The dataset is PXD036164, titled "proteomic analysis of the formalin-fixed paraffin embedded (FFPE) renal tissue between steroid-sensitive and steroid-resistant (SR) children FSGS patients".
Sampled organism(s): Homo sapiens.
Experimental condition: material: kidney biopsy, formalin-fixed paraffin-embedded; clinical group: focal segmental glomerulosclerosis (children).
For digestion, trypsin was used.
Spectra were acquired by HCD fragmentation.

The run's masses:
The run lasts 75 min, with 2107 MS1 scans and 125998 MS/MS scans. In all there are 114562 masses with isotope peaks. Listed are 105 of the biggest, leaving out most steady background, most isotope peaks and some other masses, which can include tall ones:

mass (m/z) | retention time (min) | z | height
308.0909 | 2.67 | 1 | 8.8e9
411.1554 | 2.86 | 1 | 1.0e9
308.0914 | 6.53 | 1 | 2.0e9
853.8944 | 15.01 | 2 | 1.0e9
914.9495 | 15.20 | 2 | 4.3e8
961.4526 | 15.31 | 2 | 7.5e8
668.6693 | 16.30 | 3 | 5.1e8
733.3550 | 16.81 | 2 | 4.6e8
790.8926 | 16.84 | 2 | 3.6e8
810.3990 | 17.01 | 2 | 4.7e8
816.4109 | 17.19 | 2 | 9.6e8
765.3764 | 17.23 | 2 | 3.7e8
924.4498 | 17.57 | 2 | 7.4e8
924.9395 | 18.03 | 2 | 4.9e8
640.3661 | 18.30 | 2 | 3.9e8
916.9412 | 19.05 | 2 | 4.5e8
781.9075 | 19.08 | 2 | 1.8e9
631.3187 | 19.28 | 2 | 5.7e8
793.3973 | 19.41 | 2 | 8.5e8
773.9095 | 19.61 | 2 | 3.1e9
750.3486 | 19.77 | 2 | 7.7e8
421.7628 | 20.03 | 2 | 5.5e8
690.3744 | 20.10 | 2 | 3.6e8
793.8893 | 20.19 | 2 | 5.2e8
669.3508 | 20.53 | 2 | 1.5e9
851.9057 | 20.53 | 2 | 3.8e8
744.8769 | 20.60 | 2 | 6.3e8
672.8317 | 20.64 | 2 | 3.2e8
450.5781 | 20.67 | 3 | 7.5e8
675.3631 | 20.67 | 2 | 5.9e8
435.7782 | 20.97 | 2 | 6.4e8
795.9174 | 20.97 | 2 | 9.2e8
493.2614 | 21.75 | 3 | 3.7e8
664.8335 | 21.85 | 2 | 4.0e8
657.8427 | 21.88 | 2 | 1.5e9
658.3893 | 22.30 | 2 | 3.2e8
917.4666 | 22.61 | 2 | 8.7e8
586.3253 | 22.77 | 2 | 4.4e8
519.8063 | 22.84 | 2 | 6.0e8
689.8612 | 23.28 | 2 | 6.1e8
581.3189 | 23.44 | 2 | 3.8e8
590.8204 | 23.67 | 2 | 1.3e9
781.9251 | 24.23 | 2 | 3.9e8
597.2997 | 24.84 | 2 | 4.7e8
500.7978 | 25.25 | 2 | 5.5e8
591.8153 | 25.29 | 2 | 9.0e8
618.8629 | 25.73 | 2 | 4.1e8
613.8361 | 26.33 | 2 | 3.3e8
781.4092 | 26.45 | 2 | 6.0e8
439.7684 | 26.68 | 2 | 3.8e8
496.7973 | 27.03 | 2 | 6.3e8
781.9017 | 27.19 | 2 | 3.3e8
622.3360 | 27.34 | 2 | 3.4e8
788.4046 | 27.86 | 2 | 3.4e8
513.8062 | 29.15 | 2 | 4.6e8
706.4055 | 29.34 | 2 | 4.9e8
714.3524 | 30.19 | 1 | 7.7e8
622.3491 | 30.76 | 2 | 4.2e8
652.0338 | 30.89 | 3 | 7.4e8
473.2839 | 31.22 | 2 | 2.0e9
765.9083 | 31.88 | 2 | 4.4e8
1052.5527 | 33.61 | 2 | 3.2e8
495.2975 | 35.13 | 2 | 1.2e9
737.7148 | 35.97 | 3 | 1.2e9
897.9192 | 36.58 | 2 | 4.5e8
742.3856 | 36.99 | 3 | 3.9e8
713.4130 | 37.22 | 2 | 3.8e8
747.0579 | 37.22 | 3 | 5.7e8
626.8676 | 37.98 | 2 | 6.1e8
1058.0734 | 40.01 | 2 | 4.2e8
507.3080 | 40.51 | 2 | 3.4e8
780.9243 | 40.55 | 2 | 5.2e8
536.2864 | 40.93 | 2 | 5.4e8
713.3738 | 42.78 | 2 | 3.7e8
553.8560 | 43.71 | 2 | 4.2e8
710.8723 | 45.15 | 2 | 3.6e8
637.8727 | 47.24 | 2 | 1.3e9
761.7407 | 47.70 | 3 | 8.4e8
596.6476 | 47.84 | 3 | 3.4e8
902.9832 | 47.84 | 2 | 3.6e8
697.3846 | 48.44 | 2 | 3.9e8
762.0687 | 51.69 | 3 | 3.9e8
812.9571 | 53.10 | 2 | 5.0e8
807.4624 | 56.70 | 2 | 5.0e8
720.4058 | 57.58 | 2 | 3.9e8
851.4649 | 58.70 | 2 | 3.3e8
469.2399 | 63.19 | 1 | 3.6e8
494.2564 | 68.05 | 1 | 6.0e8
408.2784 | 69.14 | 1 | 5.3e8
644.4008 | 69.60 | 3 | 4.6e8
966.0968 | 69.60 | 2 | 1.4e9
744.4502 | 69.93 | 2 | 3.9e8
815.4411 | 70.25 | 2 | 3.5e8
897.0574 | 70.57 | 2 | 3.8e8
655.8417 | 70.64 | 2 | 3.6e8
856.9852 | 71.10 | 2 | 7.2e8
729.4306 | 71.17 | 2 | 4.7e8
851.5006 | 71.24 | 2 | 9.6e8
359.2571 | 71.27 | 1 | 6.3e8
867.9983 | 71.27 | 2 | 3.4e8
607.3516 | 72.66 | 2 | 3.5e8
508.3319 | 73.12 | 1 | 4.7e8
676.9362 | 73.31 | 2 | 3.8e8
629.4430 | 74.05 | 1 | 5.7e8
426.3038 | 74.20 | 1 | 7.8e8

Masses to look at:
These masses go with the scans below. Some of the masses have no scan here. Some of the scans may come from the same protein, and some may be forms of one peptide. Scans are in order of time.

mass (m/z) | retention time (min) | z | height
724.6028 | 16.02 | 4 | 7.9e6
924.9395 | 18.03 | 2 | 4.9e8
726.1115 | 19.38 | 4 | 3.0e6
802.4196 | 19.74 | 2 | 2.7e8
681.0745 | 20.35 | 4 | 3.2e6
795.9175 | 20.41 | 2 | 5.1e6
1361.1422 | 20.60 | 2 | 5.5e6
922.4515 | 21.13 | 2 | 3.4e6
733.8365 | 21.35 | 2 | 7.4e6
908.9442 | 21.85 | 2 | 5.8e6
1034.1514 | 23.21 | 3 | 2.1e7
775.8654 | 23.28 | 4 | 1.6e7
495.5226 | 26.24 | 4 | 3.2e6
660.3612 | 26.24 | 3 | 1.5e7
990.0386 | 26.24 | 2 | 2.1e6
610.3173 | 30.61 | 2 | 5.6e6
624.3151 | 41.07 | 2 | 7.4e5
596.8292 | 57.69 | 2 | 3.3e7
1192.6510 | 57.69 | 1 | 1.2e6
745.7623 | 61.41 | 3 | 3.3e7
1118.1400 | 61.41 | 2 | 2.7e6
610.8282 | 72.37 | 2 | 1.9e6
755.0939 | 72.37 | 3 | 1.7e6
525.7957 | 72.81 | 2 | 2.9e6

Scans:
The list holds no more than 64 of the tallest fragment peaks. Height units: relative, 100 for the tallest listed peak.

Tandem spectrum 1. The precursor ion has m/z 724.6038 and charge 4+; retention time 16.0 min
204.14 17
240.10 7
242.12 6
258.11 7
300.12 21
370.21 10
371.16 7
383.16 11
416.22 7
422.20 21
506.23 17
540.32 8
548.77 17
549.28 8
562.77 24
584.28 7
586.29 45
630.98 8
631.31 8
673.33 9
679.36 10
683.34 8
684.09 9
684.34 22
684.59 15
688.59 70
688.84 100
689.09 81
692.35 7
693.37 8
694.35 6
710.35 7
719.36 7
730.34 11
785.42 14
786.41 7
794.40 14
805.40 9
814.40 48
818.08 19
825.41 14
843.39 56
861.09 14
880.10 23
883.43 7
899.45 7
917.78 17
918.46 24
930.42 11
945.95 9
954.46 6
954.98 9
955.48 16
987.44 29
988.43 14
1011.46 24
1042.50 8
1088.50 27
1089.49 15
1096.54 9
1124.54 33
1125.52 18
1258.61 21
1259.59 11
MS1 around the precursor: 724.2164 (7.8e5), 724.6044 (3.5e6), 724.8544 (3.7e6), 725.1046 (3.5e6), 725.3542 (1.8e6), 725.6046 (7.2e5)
Proposed sequence: GSP[+15.9949]GEAGRP[+15.9949]GEAGLP[+15.9949]GAKGLTGSP[+15.9949]GSP[+15.9949]GPDGK (unlikely, 30%)
Protein: Collagen alpha-1(I) chain (COL1A1, P02452), if the peptide is right
Peaks accounted for:
204.14: y2
416.22: y4
586.29: y6
730.34: y8
843.39: y9
422.20: y9++
930.42: y10
987.44: y11
1088.50: y12
1258.61: y14
814.40: y18++
899.45: y20++
794.40: y26+++
818.08: y27+++
861.09: y28+++
880.10: y29+++
917.78: y30+++
688.59: y30++++
710.35: y31++++
258.11: b3
954.98: b21++
805.40: y18-H2O++
240.10: b3-H2O
242.12: internal-P[+15.9949]GA
300.12: internal-P[+15.9949]GE
370.21: internal-P[+15.9949]GAK
383.16: internal-P[+15.9949]GPD
540.32: internal-P[+15.9949]GAKGL
584.28: internal-P[+15.9949]GEAGR
688.84: y30++++ isotope
689.09: y30++++ 2nd isotope
955.48: b21++ isotope

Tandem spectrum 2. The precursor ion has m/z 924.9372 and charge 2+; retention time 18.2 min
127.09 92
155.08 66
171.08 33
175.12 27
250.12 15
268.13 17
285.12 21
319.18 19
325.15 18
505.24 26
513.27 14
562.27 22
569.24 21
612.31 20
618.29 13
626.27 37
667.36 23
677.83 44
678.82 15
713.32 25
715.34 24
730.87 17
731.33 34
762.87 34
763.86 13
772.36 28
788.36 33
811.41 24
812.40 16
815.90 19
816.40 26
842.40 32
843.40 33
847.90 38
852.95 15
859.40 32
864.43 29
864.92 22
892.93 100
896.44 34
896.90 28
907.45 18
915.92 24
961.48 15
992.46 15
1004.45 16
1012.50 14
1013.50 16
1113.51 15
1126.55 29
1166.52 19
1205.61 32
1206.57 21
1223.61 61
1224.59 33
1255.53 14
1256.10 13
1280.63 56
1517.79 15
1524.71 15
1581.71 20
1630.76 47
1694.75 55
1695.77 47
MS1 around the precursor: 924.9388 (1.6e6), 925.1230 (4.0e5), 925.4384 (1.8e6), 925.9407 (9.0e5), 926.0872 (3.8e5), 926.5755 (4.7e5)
Proposed sequence: GPP[+15.9949]GPM[+15.9949]GPP[+15.9949]GLAGPP[+15.9949]GESGR (possible, 50%); alternatively GPP[+15.9949]GP[+15.9949]MGPP[+15.9949]GLAGPP[+15.9949]GESGR (unlikely, 20%)
Protein: Collagen alpha-1(I) chain (COL1A1, P02452), if the peptide is right
Peaks accounted for under the best match:
175.12: y1
319.18: y3
505.24: y5
618.29: y6
715.34: y7
772.36: y8
843.40: y9
1013.50: y11
1126.55: y12
1223.61: y13
612.31: y13++
1280.63: y14
1524.71: y16
762.87: y16++
847.90: y18++
896.44: y19++
155.08: b2
268.13: b3
325.15: b4
569.24: b6
626.27: b7
1205.61: y13-H2O
1206.57: y13-NH3
730.87: y16-CH4SO++
815.90: y18-CH4SO++
864.43: y19-CH4SO++
250.12: b3-H2O
562.27: b7-CH4SO
127.09: a2
915.92: p-H2O++
171.08: internal-P[+15.9949]G
816.40: y18-CH4SO++ isotope

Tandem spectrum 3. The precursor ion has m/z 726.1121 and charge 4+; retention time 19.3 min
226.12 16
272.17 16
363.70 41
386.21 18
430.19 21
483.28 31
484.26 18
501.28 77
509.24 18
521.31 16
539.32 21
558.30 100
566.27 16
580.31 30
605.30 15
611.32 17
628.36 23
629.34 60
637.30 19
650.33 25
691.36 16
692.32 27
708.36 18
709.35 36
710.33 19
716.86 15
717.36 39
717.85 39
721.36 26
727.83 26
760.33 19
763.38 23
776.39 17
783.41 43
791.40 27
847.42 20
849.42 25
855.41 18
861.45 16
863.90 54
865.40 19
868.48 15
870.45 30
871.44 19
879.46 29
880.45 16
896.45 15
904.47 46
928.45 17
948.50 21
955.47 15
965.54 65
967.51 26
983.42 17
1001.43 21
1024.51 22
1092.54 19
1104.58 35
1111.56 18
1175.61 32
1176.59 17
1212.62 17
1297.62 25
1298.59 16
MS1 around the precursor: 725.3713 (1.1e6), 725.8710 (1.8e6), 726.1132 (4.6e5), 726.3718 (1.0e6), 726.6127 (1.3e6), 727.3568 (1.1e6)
Proposed sequence: none found

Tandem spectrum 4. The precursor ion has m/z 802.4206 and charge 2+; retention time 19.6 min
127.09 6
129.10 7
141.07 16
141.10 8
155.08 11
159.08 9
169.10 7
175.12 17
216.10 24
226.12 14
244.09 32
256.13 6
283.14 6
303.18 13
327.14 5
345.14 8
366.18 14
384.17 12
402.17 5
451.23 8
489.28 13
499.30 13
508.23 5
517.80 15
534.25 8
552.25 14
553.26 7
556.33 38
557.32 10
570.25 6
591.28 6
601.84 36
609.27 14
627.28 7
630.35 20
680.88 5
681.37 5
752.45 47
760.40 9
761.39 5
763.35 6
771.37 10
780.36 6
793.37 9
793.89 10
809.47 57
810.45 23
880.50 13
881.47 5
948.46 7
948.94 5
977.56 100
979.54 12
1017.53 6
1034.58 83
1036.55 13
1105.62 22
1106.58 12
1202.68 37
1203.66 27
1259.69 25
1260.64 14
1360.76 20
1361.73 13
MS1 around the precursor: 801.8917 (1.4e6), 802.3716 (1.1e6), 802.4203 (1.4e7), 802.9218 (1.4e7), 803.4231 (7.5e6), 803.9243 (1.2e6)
Proposed sequence: GE[+57.0215]TGPAGPAGPVGPVGAR (possible, 40%); alternatively [+57.0215]-GETGPAGPAGPVGPVGAR (unlikely, 25%)
Protein: Collagen alpha-1(I) chain (COL1A1, P02452), if the peptide is right
Peaks accounted for under the best match:
175.12: y1
303.18: y3
499.30: y5
556.33: y6
752.45: y8
809.47: y9
880.50: y10
977.56: y11
489.28: y11++
1034.58: y12
517.80: y12++
1105.62: y13
1202.68: y14
601.84: y14++
1259.69: y15
630.35: y15++
1360.76: y16
680.88: y16++
244.09: b2
345.14: b3
402.17: b4
570.25: b6
627.28: b7
327.14: b3-H2O
552.25: b6-H2O
609.27: b7-H2O
216.10: a2
127.09: internal-GP-CO
141.07: internal-TG-H2O
141.10: internal-PA-CO
155.08: internal-GP
159.08: internal-TG
169.10: internal-PA
226.12: internal-GPA
256.13: internal-TGP
283.14: internal-GPAG
681.37: y16++ isotope

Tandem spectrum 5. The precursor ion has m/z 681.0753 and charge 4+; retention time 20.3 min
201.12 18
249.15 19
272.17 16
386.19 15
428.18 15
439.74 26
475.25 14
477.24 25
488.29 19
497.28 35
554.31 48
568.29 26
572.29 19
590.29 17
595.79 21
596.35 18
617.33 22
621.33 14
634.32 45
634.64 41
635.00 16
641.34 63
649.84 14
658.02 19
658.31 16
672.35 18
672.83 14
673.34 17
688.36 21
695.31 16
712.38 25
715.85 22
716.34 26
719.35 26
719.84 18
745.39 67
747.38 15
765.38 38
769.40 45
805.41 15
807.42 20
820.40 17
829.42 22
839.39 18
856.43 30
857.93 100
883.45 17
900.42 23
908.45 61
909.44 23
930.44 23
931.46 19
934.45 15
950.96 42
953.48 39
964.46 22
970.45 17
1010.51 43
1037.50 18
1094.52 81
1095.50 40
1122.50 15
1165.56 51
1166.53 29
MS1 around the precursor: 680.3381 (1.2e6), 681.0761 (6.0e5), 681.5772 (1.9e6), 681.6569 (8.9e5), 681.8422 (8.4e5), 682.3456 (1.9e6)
Proposed sequence: GFSGLQGP[+15.9949]P[+15.9949]GPP[+15.9949]GSP[+15.9949]GEQGPSGASGPAGPR (unlikely, 30%); alternatively GFSGLQGPP[+15.9949]GP[+15.9949]P[+15.9949]GSP[+15.9949]GEQGPSGASGPAGPR (unlikely, 5%)
Protein: Collagen alpha-1(I) chain (COL1A1, P02452), if the peptide is right
Peaks accounted for under the best match:
272.17: y2
497.28: y5
554.31: y6
641.34: y7
712.38: y8
769.40: y9
856.43: y10
953.48: y11
477.24: y11++
1010.51: y12
719.35: y16++
590.29: b6
930.44: b10
839.39: y10-NH3
572.29: b6-H2O
428.18: internal-P[+15.9949]GEQ

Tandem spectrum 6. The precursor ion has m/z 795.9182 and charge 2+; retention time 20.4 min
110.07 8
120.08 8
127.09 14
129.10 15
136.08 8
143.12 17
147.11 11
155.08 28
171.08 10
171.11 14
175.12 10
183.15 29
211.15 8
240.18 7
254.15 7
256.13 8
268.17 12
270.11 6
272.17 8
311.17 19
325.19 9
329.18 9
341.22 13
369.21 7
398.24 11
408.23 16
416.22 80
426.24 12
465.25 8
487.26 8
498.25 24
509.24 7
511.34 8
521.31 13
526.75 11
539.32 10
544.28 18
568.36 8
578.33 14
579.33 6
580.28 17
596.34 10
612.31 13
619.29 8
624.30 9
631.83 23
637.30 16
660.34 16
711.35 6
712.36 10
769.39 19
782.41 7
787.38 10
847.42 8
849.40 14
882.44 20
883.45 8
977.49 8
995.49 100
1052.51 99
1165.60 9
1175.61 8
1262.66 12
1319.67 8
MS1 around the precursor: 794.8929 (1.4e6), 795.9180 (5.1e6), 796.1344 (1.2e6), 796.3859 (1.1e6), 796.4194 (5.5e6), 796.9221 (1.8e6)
Proposed sequence: GLTGPIGP[+15.9949]P[+15.9949]GPAGAPGDK (probable, 90%)
Protein: Collagen alpha-1(I) chain (COL1A1, P02452)
Peaks accounted for:
147.11: y1
416.22: y4
487.26: y5
544.28: y6
712.36: y8
769.39: y9
882.44: y10
995.49: y11
498.25: y11++
1052.51: y12
526.75: y12++
1165.60: y13
1262.66: y14
631.83: y14++
1319.67: y15
660.34: y15++
171.11: b2
272.17: b3
329.18: b4
426.24: b5
539.32: b6
596.34: b7
1175.61: b14
129.10: y1-H2O
977.49: y11-H2O
254.15: b3-H2O
311.17: b4-H2O
408.23: b5-H2O
521.31: b6-H2O
578.33: b7-H2O
143.12: a2
127.09: internal-GP-CO
155.08: internal-GP
171.08: internal-GP[+15.9949]
183.15: internal-PI-CO
211.15: internal-PI
256.13: internal-TGP
270.11: internal-PGD
325.19: internal-GPIG
369.21: internal-LTGP
509.24: internal-P[+15.9949]P[+15.9949]GPAG

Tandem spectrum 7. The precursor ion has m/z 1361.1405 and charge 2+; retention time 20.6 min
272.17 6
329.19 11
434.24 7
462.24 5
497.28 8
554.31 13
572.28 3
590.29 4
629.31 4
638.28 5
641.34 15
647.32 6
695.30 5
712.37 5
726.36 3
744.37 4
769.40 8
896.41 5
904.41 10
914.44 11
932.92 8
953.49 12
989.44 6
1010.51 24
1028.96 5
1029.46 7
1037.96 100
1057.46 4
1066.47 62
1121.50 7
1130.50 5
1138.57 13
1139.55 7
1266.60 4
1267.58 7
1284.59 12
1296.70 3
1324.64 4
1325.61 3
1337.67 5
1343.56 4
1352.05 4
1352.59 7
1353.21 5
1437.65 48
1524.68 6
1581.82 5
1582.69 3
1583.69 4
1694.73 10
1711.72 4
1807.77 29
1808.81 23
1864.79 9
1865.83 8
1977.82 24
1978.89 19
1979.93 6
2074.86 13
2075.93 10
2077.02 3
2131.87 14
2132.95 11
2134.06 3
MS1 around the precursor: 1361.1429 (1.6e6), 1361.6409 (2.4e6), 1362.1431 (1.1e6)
Proposed sequence: GFSGLQGPP[+15.9949]GP[+15.9949]P[+15.9949]GSP[+15.9949]GEQGPSGASGPAGPR (likely, 75%)
Protein: Collagen alpha-1(I) chain (COL1A1, P02452), if the peptide is right
Peaks accounted for:
272.17: y2
329.19: y3
497.28: y5
554.31: y6
641.34: y7
712.37: y8
769.40: y9
953.49: y11
1010.51: y12
1138.57: y13
1267.58: y14
1324.64: y15
1437.65: y16
1524.68: y17
904.41: y20++
932.92: y21++
989.44: y22++
1037.96: y23++
1066.47: y24++
1130.50: y25++
462.24: b5
590.29: b6
647.32: b7
744.37: b8
914.44: b10
1284.59: b14
1583.69: b17
1865.83: b20
1028.96: y23-H2O++
1029.46: y23-NH3++
1057.46: y24-H2O++
1121.50: y25-H2O++
572.28: b6-H2O
629.31: b7-H2O
726.36: b8-H2O
896.41: b10-H2O
1266.60: b14-H2O
1694.73: b18-NH3
434.24: a5
1352.59: p-NH3++

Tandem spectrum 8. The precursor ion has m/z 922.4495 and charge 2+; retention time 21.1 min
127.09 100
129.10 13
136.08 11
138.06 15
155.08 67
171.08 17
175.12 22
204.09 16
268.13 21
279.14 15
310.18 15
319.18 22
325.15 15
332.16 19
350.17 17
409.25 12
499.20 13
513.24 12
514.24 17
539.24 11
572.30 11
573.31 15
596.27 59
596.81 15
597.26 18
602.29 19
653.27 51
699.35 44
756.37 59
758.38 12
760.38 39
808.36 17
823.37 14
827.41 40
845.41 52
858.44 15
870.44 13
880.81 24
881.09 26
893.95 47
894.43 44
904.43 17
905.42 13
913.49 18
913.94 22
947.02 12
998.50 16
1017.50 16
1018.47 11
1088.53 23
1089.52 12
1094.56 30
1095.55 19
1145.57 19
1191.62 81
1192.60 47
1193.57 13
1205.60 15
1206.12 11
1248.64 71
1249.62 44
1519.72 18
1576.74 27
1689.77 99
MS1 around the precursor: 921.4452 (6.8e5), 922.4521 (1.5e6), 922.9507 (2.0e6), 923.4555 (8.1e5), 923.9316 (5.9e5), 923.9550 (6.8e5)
Proposed sequence: no confident match

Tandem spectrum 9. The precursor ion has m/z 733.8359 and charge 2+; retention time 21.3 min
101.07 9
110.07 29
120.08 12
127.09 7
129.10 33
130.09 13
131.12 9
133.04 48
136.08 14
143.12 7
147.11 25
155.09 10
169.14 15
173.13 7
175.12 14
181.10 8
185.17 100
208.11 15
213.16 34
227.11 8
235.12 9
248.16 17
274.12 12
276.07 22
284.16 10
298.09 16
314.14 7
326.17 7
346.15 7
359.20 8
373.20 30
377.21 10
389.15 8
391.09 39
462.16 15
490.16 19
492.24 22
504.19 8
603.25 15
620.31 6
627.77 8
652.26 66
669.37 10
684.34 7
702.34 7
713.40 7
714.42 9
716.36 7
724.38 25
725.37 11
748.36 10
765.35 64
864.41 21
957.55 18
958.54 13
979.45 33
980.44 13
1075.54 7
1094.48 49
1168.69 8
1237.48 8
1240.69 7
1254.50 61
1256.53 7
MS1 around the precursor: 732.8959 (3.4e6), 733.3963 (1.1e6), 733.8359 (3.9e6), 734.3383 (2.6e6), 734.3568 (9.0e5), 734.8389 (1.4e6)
Proposed sequence: VLC[+57.0215]DDVIC[+57.0215]DETK (confident, 99%)
Protein: Collagen alpha-1(I) chain (COL1A1, P02452)
Peaks accounted for:
147.11: y1
248.16: y2
377.21: y3
492.24: y4
652.26: y5
765.35: y6
864.41: y7
979.45: y8
1094.48: y9
1254.50: y10
213.16: b2
603.25: b5
129.10: y1-H2O
130.09: y1-NH3
359.20: y3-H2O
1237.48: y10-NH3
185.17: a2
274.12: internal-LC[+57.0215]
276.07: internal-C[+57.0215]D
389.15: internal-LC[+57.0215]D
391.09: internal-C[+57.0215]DD
133.04: Imm-C(cam)

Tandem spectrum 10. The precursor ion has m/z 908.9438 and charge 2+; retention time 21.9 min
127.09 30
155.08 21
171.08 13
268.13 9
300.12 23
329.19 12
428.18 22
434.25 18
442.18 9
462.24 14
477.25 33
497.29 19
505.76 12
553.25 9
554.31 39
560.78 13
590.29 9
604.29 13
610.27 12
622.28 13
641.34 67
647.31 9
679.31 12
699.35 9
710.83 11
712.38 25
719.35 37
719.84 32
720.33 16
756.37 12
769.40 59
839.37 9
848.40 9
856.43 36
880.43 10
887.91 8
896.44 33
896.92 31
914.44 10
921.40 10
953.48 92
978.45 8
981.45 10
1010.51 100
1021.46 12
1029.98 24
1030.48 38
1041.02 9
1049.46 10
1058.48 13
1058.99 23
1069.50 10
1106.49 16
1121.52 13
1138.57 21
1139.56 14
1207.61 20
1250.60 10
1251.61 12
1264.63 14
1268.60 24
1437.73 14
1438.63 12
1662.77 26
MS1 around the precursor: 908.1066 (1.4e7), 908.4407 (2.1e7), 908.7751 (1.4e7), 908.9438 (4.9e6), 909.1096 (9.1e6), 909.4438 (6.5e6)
Proposed sequence: GPPGSPGEQGPSGASGPAGPR (confident, 99%)
Protein: Collagen alpha-1(I) chain (COL1A1, P02452)
Peaks accounted for:
329.19: y3
497.29: y5
554.31: y6
641.34: y7
712.38: y8
769.40: y9
856.43: y10
953.48: y11
477.25: y11++
1010.51: y12
505.76: y12++
1138.57: y13
880.43: y20++
155.08: b2
679.31: b8
560.78: y13-H2O++
127.09: a2

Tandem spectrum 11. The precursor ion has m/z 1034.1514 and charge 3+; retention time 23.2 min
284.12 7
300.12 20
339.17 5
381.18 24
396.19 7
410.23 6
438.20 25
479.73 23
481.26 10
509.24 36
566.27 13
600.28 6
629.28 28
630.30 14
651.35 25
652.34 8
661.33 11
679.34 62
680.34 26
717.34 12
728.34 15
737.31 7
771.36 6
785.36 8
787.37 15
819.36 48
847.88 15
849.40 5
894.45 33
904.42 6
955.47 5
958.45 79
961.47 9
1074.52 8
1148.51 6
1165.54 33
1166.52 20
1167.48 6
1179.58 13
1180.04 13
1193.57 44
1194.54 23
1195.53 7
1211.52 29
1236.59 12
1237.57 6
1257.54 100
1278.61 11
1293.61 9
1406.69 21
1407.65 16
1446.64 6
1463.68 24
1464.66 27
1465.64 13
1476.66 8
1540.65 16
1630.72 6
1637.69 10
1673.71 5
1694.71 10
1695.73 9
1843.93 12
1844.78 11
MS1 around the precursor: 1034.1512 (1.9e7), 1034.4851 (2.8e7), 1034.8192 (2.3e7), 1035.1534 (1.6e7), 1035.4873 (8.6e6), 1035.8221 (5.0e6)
Proposed sequence: GLP[+15.9949]GPP[+15.9949]GAP[+15.9949]GPQGFQGPPGEP[+15.9949]GEP[+15.9949]GASGPM[+15.9949]GPR (unlikely, 35%)
Protein: Collagen alpha-1(I) chain (COL1A1, P02452), if the peptide is right
Peaks accounted for:
630.30: y6
717.34: y7
958.45: y10
479.73: y10++
1257.54: y13
629.28: y13++
1540.65: y16
1637.69: y17
819.36: y17++
847.88: y18++
1211.52: y25++
1465.64: y31++
679.34: b8
849.40: b10
1074.52: b12
1278.61: b14
1406.69: b15
1463.68: b16
771.36: y8-NH3
894.45: y10-CH4SO
661.33: b8-H2O
1446.64: b16-NH3
651.35: a8
284.12: internal-PGE
300.12: internal-GEP[+15.9949]
339.17: internal-PP[+15.9949]GA
381.18: internal-P[+15.9949]GPP[+15.9949]
396.19: internal-P[+15.9949]GPQ
600.28: internal-P[+15.9949]GPQGF

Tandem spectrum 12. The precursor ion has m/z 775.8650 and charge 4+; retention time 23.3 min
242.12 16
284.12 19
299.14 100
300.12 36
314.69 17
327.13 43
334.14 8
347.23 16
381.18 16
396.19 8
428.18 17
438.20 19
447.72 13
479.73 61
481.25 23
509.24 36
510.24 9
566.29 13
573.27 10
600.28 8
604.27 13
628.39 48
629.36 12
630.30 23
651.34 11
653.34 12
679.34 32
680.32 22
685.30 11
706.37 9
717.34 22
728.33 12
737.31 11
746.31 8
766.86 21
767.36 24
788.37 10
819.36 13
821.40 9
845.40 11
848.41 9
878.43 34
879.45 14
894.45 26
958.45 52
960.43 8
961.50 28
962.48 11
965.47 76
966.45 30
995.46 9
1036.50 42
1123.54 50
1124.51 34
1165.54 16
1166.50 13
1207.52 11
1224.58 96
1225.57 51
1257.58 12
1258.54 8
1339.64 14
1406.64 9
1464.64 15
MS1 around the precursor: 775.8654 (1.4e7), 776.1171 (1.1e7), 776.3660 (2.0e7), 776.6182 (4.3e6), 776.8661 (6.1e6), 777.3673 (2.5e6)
Proposed sequence: GLP[+15.9949]GPP[+15.9949]GAP[+15.9949]GPQGFQGPPGEP[+15.9949]GEP[+15.9949]GASGPM[+15.9949]GPR (unlikely, 30%)
Protein: Collagen alpha-1(I) chain (COL1A1, P02452), if the peptide is right
Peaks accounted for:
573.27: y5
630.30: y6
717.34: y7
788.37: y8
845.40: y9
958.45: y10
479.73: y10++
1257.58: y13
819.36: y17++
679.34: b8
447.72: y10-CH4SO++

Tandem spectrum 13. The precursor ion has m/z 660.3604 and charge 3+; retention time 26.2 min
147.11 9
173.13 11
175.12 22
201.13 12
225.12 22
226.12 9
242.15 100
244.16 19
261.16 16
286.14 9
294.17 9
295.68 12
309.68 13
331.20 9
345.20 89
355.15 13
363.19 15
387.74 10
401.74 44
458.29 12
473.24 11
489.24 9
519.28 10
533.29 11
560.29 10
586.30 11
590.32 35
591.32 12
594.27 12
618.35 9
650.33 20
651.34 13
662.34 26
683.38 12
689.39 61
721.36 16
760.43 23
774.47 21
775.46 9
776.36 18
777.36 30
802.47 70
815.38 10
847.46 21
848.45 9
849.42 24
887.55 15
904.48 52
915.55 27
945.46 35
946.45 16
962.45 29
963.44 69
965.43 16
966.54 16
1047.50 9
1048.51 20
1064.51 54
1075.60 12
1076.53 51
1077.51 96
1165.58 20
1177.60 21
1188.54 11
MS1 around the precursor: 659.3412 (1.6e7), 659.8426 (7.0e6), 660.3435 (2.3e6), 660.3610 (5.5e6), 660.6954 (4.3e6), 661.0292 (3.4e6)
Proposed sequence: HRPQVAIIC[+57.0215]GSGLGGLTDK (confident, 99%)
Protein: Purine nucleoside phosphorylase (PNP, P00491)
Peaks accounted for:
147.11: y1
363.19: y3
533.29: y5
590.32: y6
760.43: y8
847.46: y9
904.48: y10
1064.51: y11
1177.60: y12
294.17: b2
519.28: b4
618.35: b5
309.68: b5++
689.39: b6
345.20: b6++
802.47: b7
401.74: b7++
915.55: b8
458.29: b8++
1075.60: b9
1047.50: y11-NH3
774.47: a7

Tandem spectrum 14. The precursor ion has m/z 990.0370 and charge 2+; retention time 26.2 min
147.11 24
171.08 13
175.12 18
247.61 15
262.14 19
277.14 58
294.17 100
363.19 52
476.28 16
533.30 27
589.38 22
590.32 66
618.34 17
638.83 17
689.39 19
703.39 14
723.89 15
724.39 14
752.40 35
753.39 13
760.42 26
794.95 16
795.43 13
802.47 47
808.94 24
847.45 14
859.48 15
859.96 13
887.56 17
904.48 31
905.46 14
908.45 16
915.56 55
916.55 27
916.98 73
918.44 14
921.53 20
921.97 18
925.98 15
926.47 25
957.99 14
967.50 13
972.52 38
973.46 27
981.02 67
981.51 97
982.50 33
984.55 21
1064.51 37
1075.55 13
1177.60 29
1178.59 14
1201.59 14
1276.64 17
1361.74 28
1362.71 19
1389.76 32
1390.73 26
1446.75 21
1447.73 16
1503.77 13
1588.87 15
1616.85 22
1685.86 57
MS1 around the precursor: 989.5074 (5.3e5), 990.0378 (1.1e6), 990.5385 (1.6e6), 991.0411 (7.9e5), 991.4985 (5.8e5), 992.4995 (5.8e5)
Same neutral mass as scan 13, at another charge and at about the same time. Recurring here: that scan's y3, y5, y6, y8, y9, y10, y11 and y12.
Proposed sequence: HRPQVAIIC[+57.0215]GSGLGGLTDK (confident, 99%)
Protein: Purine nucleoside phosphorylase (PNP, P00491)
Peaks accounted for:
147.11: y1
262.14: y2
363.19: y3
476.28: y4
533.30: y5
590.32: y6
703.39: y7
760.42: y8
847.45: y9
904.48: y10
1064.51: y11
1177.60: y12
1361.74: y14
1685.86: y17
294.17: b2
618.34: b5
689.39: b6
802.47: b7
915.56: b8
1276.64: b12
638.83: b12++
1389.76: b13
1446.75: b14
723.89: b14++
1503.77: b15
752.40: b15++
1616.85: b16
808.94: b16++
916.98: b18++
277.14: b2-NH3
908.45: b18-NH3++
887.56: a8
1588.87: a16
981.02: p-H2O++
981.51: p-NH3++

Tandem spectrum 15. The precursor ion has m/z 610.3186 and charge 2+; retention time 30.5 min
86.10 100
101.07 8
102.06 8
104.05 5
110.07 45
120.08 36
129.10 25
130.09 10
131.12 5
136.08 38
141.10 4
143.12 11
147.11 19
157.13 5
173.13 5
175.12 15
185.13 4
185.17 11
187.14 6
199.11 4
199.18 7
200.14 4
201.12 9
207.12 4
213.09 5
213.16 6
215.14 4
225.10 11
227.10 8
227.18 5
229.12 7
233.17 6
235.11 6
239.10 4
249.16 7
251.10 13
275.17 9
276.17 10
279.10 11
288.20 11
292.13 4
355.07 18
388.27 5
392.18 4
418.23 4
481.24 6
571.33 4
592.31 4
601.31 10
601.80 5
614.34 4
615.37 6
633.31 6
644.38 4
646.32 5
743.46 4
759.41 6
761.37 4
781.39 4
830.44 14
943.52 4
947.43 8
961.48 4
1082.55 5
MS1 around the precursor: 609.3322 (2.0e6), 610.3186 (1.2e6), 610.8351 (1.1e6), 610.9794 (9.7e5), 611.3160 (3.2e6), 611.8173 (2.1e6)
Proposed sequence: HSTLDFMLGAK (confident, 99%)
Protein: Spermine synthase (SMS, P52788)
Peaks accounted for:
147.11: y1
275.17: y3
781.39: y7
1082.55: y10
225.10: b2
129.10: y1-H2O
130.09: y1-NH3
200.14: y2-H2O
201.12: y2-NH3
601.31: p-H2O++
601.80: p-NH3++
187.14: internal-TL-CO
215.14: internal-TL
229.12: internal-LD
86.10: Imm-L/I
104.05: Imm-M
110.07: Imm-H
120.08: Imm-F

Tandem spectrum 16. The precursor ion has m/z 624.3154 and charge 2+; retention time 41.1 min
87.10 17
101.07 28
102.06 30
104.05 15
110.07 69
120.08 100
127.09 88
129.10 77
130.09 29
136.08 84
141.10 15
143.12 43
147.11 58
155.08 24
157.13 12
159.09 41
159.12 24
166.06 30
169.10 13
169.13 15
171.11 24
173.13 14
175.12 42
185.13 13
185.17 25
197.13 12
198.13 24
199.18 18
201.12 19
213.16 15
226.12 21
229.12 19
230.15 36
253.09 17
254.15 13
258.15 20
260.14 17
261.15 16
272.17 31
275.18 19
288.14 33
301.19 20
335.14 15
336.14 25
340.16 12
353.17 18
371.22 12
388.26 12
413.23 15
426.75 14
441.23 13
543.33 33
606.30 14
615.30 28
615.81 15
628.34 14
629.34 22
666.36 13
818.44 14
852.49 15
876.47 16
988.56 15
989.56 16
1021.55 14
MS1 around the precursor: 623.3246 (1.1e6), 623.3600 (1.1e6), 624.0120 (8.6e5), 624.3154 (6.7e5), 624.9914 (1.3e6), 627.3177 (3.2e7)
Compared with scan 15, this peptide measures about 27.99 Da heavier. Recurring here: scan 15's y1 and y3. Moved by the same mass: scan 15's b2 to 253.09.
Proposed sequence: [+27.9949]-HSTLDFMLGAK (probable, 85%)
Protein: Spermine synthase (SMS, P52788)
Peaks accounted for:
147.11: y1
275.18: y3
388.26: y4
666.36: y6
166.06: b1
253.09: b2
129.10: y1-H2O
130.09: y1-NH3
201.12: y2-NH3
371.22: y4-NH3
876.47: y8-H2O
615.30: p-H2O++
104.05: Imm-M
110.07: Imm-H
120.08: Imm-F

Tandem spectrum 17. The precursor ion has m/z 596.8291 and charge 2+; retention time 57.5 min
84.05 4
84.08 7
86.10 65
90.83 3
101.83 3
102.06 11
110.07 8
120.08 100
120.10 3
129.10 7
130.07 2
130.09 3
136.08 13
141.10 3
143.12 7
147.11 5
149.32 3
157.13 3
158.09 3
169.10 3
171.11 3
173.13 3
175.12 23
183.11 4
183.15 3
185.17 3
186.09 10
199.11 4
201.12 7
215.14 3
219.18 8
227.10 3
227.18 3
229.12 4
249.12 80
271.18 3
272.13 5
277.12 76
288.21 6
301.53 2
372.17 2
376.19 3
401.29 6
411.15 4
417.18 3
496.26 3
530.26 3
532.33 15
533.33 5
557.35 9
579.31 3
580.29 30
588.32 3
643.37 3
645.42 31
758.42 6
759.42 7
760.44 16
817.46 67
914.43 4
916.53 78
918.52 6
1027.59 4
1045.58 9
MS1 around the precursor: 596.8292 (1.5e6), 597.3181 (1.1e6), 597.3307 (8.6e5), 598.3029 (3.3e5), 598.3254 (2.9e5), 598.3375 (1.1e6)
Proposed sequence: FEVGDIMLIR (confident, 99%)
Protein: Purine nucleoside phosphorylase (PNP, P00491)
Peaks accounted for:
175.12: y1
288.21: y2
401.29: y3
532.33: y4
645.42: y5
760.44: y6
817.46: y7
916.53: y8
1045.58: y9
277.12: b2
376.19: b3
158.09: y1-NH3
271.18: y2-NH3
249.12: a2
588.32: p-NH3++
227.18: internal-LI
272.13: internal-VGD
417.18: internal-GDIM
84.05: Imm-E-H2O
86.10: Imm-L/I
102.06: Imm-E
120.08: Imm-F

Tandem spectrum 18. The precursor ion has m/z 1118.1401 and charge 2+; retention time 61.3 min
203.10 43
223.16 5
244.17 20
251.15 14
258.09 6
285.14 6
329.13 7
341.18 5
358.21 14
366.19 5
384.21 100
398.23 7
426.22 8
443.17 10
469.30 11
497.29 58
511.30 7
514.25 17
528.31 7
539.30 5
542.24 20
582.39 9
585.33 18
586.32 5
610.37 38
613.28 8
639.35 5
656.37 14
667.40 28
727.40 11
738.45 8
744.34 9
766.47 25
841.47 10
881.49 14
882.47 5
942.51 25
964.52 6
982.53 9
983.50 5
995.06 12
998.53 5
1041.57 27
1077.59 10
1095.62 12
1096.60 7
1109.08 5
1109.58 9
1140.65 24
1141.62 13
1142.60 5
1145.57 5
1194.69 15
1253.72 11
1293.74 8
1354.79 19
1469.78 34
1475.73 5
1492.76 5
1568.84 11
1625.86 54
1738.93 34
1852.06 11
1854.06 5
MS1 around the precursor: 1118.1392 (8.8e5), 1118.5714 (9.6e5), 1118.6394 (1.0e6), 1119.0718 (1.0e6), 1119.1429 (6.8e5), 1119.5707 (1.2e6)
Proposed sequence: VFHLLGVDTLVVTNAAGGLNPK (confident, 99%)
Protein: Purine nucleoside phosphorylase (PNP, P00491)
Peaks accounted for:
244.17: y2
358.21: y3
528.31: y5
585.33: y6
656.37: y7
727.40: y8
841.47: y9
942.51: y10
1041.57: y11
1140.65: y12
1253.72: y13
1354.79: y14
1469.78: y15
1568.84: y16
1625.86: y17
1852.06: y19
995.06: y20++
384.21: b3
497.29: b4
610.37: b5
667.40: b6
766.47: b7
881.49: b8
982.53: b9
1095.62: b10
1194.69: b11
1293.74: b12
341.18: y3-NH3
639.35: y7-NH3
366.19: b3-H2O
964.52: b9-H2O
1077.59: b10-H2O
469.30: a4
223.16: internal-HL-CO
251.15: internal-HL
511.30: internal-FHLL

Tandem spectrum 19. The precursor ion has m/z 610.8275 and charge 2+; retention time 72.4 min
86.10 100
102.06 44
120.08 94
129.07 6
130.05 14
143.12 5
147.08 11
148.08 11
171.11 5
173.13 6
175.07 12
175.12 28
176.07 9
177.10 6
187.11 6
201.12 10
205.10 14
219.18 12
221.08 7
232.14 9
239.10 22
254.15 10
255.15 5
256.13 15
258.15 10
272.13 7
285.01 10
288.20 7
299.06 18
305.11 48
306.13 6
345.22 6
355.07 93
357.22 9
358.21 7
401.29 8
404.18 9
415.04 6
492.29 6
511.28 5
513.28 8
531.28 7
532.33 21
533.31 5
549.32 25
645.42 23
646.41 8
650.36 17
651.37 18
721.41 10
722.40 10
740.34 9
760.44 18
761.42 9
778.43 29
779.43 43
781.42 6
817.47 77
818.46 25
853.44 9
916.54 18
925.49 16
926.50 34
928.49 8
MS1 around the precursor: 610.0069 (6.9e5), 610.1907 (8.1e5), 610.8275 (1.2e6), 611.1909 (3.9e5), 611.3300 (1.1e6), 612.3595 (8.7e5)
Relative to scan 17, this peptide measures about 28.00 Da heavier. Shared peaks include scan 17's y1, y2, y3, y4, y5, y6, y7 and y8. Moved by the same mass: scan 17's b2 to 305.11, b3 to 404.18.
Proposed sequence: [+27.9949]-FEVGDIMLIR (probable, 85%)
Protein: Purine nucleoside phosphorylase (PNP, P00491)
Peaks accounted for:
175.12: y1
288.20: y2
401.29: y3
532.33: y4
645.42: y5
760.44: y6
817.47: y7
916.54: y8
176.07: b1
305.11: b2
404.18: b3
148.08: a1
272.13: internal-VGD
86.10: Imm-L/I
102.06: Imm-E
120.08: Imm-F

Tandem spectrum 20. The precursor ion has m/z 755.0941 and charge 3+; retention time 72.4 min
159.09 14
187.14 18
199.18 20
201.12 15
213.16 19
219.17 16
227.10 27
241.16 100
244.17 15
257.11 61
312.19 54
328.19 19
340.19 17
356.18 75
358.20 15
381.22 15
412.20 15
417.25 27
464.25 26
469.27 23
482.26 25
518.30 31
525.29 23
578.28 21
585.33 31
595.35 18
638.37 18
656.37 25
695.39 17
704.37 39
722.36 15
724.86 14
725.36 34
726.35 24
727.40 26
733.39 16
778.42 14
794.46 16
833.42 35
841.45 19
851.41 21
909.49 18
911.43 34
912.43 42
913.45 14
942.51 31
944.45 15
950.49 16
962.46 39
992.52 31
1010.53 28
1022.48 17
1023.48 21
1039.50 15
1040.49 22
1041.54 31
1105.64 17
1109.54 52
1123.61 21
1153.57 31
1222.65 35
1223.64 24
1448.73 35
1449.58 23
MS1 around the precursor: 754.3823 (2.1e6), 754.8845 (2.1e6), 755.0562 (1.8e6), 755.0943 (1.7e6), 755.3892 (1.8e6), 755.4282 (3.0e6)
Compared with scan 18, this peptide measures about 27.99 Da heavier. Shared peaks include scan 18's y2, y3, y6, y7, y8, y9 and y10. Shifted by that mass: that scan's b3 to 412.20, b4 to 525.29, b5 to 638.37, b6 to 695.39, b7 to 794.46.
Proposed sequence: [+27.9949]-VFHLLGVDTLVVTNAAGGLNPK (likely, 65%)
Protein: Purine nucleoside phosphorylase (PNP, P00491), if the peptide is right
Peaks accounted for:
244.17: y2
358.20: y3
585.33: y6
656.37: y7
727.40: y8
841.45: y9
942.51: y10
412.20: b3
525.29: b4
638.37: b5
695.39: b6
794.46: b7
909.49: b8
1010.53: b9
1123.61: b10
992.52: b9-H2O

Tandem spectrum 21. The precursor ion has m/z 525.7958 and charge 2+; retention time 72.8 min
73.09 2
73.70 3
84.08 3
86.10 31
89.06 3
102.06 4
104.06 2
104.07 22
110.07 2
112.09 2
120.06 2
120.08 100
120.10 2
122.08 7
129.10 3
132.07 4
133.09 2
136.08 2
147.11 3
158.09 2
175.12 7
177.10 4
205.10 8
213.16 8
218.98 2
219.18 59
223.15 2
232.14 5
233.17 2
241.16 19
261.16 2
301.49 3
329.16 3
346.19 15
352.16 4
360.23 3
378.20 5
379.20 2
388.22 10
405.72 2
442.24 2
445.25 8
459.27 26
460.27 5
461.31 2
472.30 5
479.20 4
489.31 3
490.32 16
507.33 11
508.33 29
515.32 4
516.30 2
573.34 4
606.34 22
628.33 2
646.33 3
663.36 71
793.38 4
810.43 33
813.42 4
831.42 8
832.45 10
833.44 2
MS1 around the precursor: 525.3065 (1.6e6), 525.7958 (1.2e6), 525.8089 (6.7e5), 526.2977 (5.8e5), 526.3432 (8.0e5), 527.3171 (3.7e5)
Proposed sequence: [+27.9949]-LVFGFLNGR (probable, 90%)
Protein: Purine nucleoside phosphorylase (PNP, P00491)
Peaks accounted for:
175.12: y1
232.14: y2
346.19: y3
459.27: y4
606.34: y5
663.36: y6
810.43: y7
405.72: y7++
241.16: b2
388.22: b3
445.25: b4
158.09: y1-NH3
329.16: y3-NH3
442.24: y4-NH3
223.15: b2-H2O
213.16: a2
360.23: a3
177.10: internal-FG-CO
205.10: internal-FG
233.17: internal-FL-CO
261.16: internal-FL
352.16: internal-FGF
86.10: Imm-L/I
112.09: Imm-R-NH3
120.08: Imm-F

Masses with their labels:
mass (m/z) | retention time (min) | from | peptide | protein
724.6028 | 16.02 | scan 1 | GSP[+15.9949]GEAGRP[+15.9949]GEAGLP[+15.9949]GAKGLTGSP[+15.9949]GSP[+15.9949]GPDGK (only a guess) | COL1A1, if the peptide is right
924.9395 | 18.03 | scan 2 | GPP[+15.9949]GPM[+15.9949]GPP[+15.9949]GLAGPP[+15.9949]GESGR (only a guess) | COL1A1, if the peptide is right
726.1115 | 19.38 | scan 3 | unassigned | -
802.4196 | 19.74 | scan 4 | GE[+57.0215]TGPAGPAGPVGPVGAR (only a guess) | COL1A1, if the peptide is right
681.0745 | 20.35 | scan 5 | GFSGLQGP[+15.9949]P[+15.9949]GPP[+15.9949]GSP[+15.9949]GEQGPSGASGPAGPR (only a guess) | COL1A1, if the peptide is right
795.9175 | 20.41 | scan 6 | GLTGPIGP[+15.9949]P[+15.9949]GPAGAPGDK | COL1A1
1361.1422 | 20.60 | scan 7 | GFSGLQGPP[+15.9949]GP[+15.9949]P[+15.9949]GSP[+15.9949]GEQGPSGASGPAGPR (uncertain) | COL1A1, if the peptide is right
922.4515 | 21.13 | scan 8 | unassigned | -
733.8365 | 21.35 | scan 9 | VLC[+57.0215]DDVIC[+57.0215]DETK | COL1A1
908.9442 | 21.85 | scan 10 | GPPGSPGEQGPSGASGPAGPR | COL1A1
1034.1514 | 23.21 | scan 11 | GLP[+15.9949]GPP[+15.9949]GAP[+15.9949]GPQGFQGPPGEP[+15.9949]GEP[+15.9949]GASGPM[+15.9949]GPR (only a guess) | COL1A1, if the peptide is right
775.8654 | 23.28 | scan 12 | GLP[+15.9949]GPP[+15.9949]GAP[+15.9949]GPQGFQGPPGEP[+15.9949]GEP[+15.9949]GASGPM[+15.9949]GPR (only a guess) | COL1A1, if the peptide is right
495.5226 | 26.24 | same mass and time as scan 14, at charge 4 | HRPQVAIIC[+57.0215]GSGLGGLTDK | PNP
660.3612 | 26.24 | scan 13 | HRPQVAIIC[+57.0215]GSGLGGLTDK | PNP
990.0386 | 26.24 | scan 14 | HRPQVAIIC[+57.0215]GSGLGGLTDK | PNP
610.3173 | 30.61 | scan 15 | HSTLDFMLGAK | SMS
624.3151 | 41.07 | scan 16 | [+27.9949]-HSTLDFMLGAK | SMS
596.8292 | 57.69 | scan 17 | FEVGDIMLIR | PNP
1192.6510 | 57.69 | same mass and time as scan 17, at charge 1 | FEVGDIMLIR | PNP
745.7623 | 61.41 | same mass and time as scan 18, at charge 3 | VFHLLGVDTLVVTNAAGGLNPK | PNP
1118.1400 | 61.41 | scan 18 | VFHLLGVDTLVVTNAAGGLNPK | PNP
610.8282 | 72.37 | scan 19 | [+27.9949]-FEVGDIMLIR | PNP
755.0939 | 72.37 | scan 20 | [+27.9949]-VFHLLGVDTLVVTNAAGGLNPK (uncertain) | PNP, if the peptide is right
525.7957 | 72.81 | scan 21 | [+27.9949]-LVFGFLNGR | PNP

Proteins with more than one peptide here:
- Scans 6, 9 and 10: 3 peptides of Collagen alpha-1(I) chain (COL1A1, P02452). These scans cover residues 68-79, 764-781 and 1121-1141 of its 1464 residues. Scans 1, 2, 4, 5, 7, 11 and 12 may belong here too.
- Scans 13, 14, 17, 18, 19 and 21: 4 peptides of Purine nucleoside phosphorylase (PNP, P00491). These scans cover residues 23-41, 68-76 and 102-133 of its 289 residues. Scan 20 may belong here too.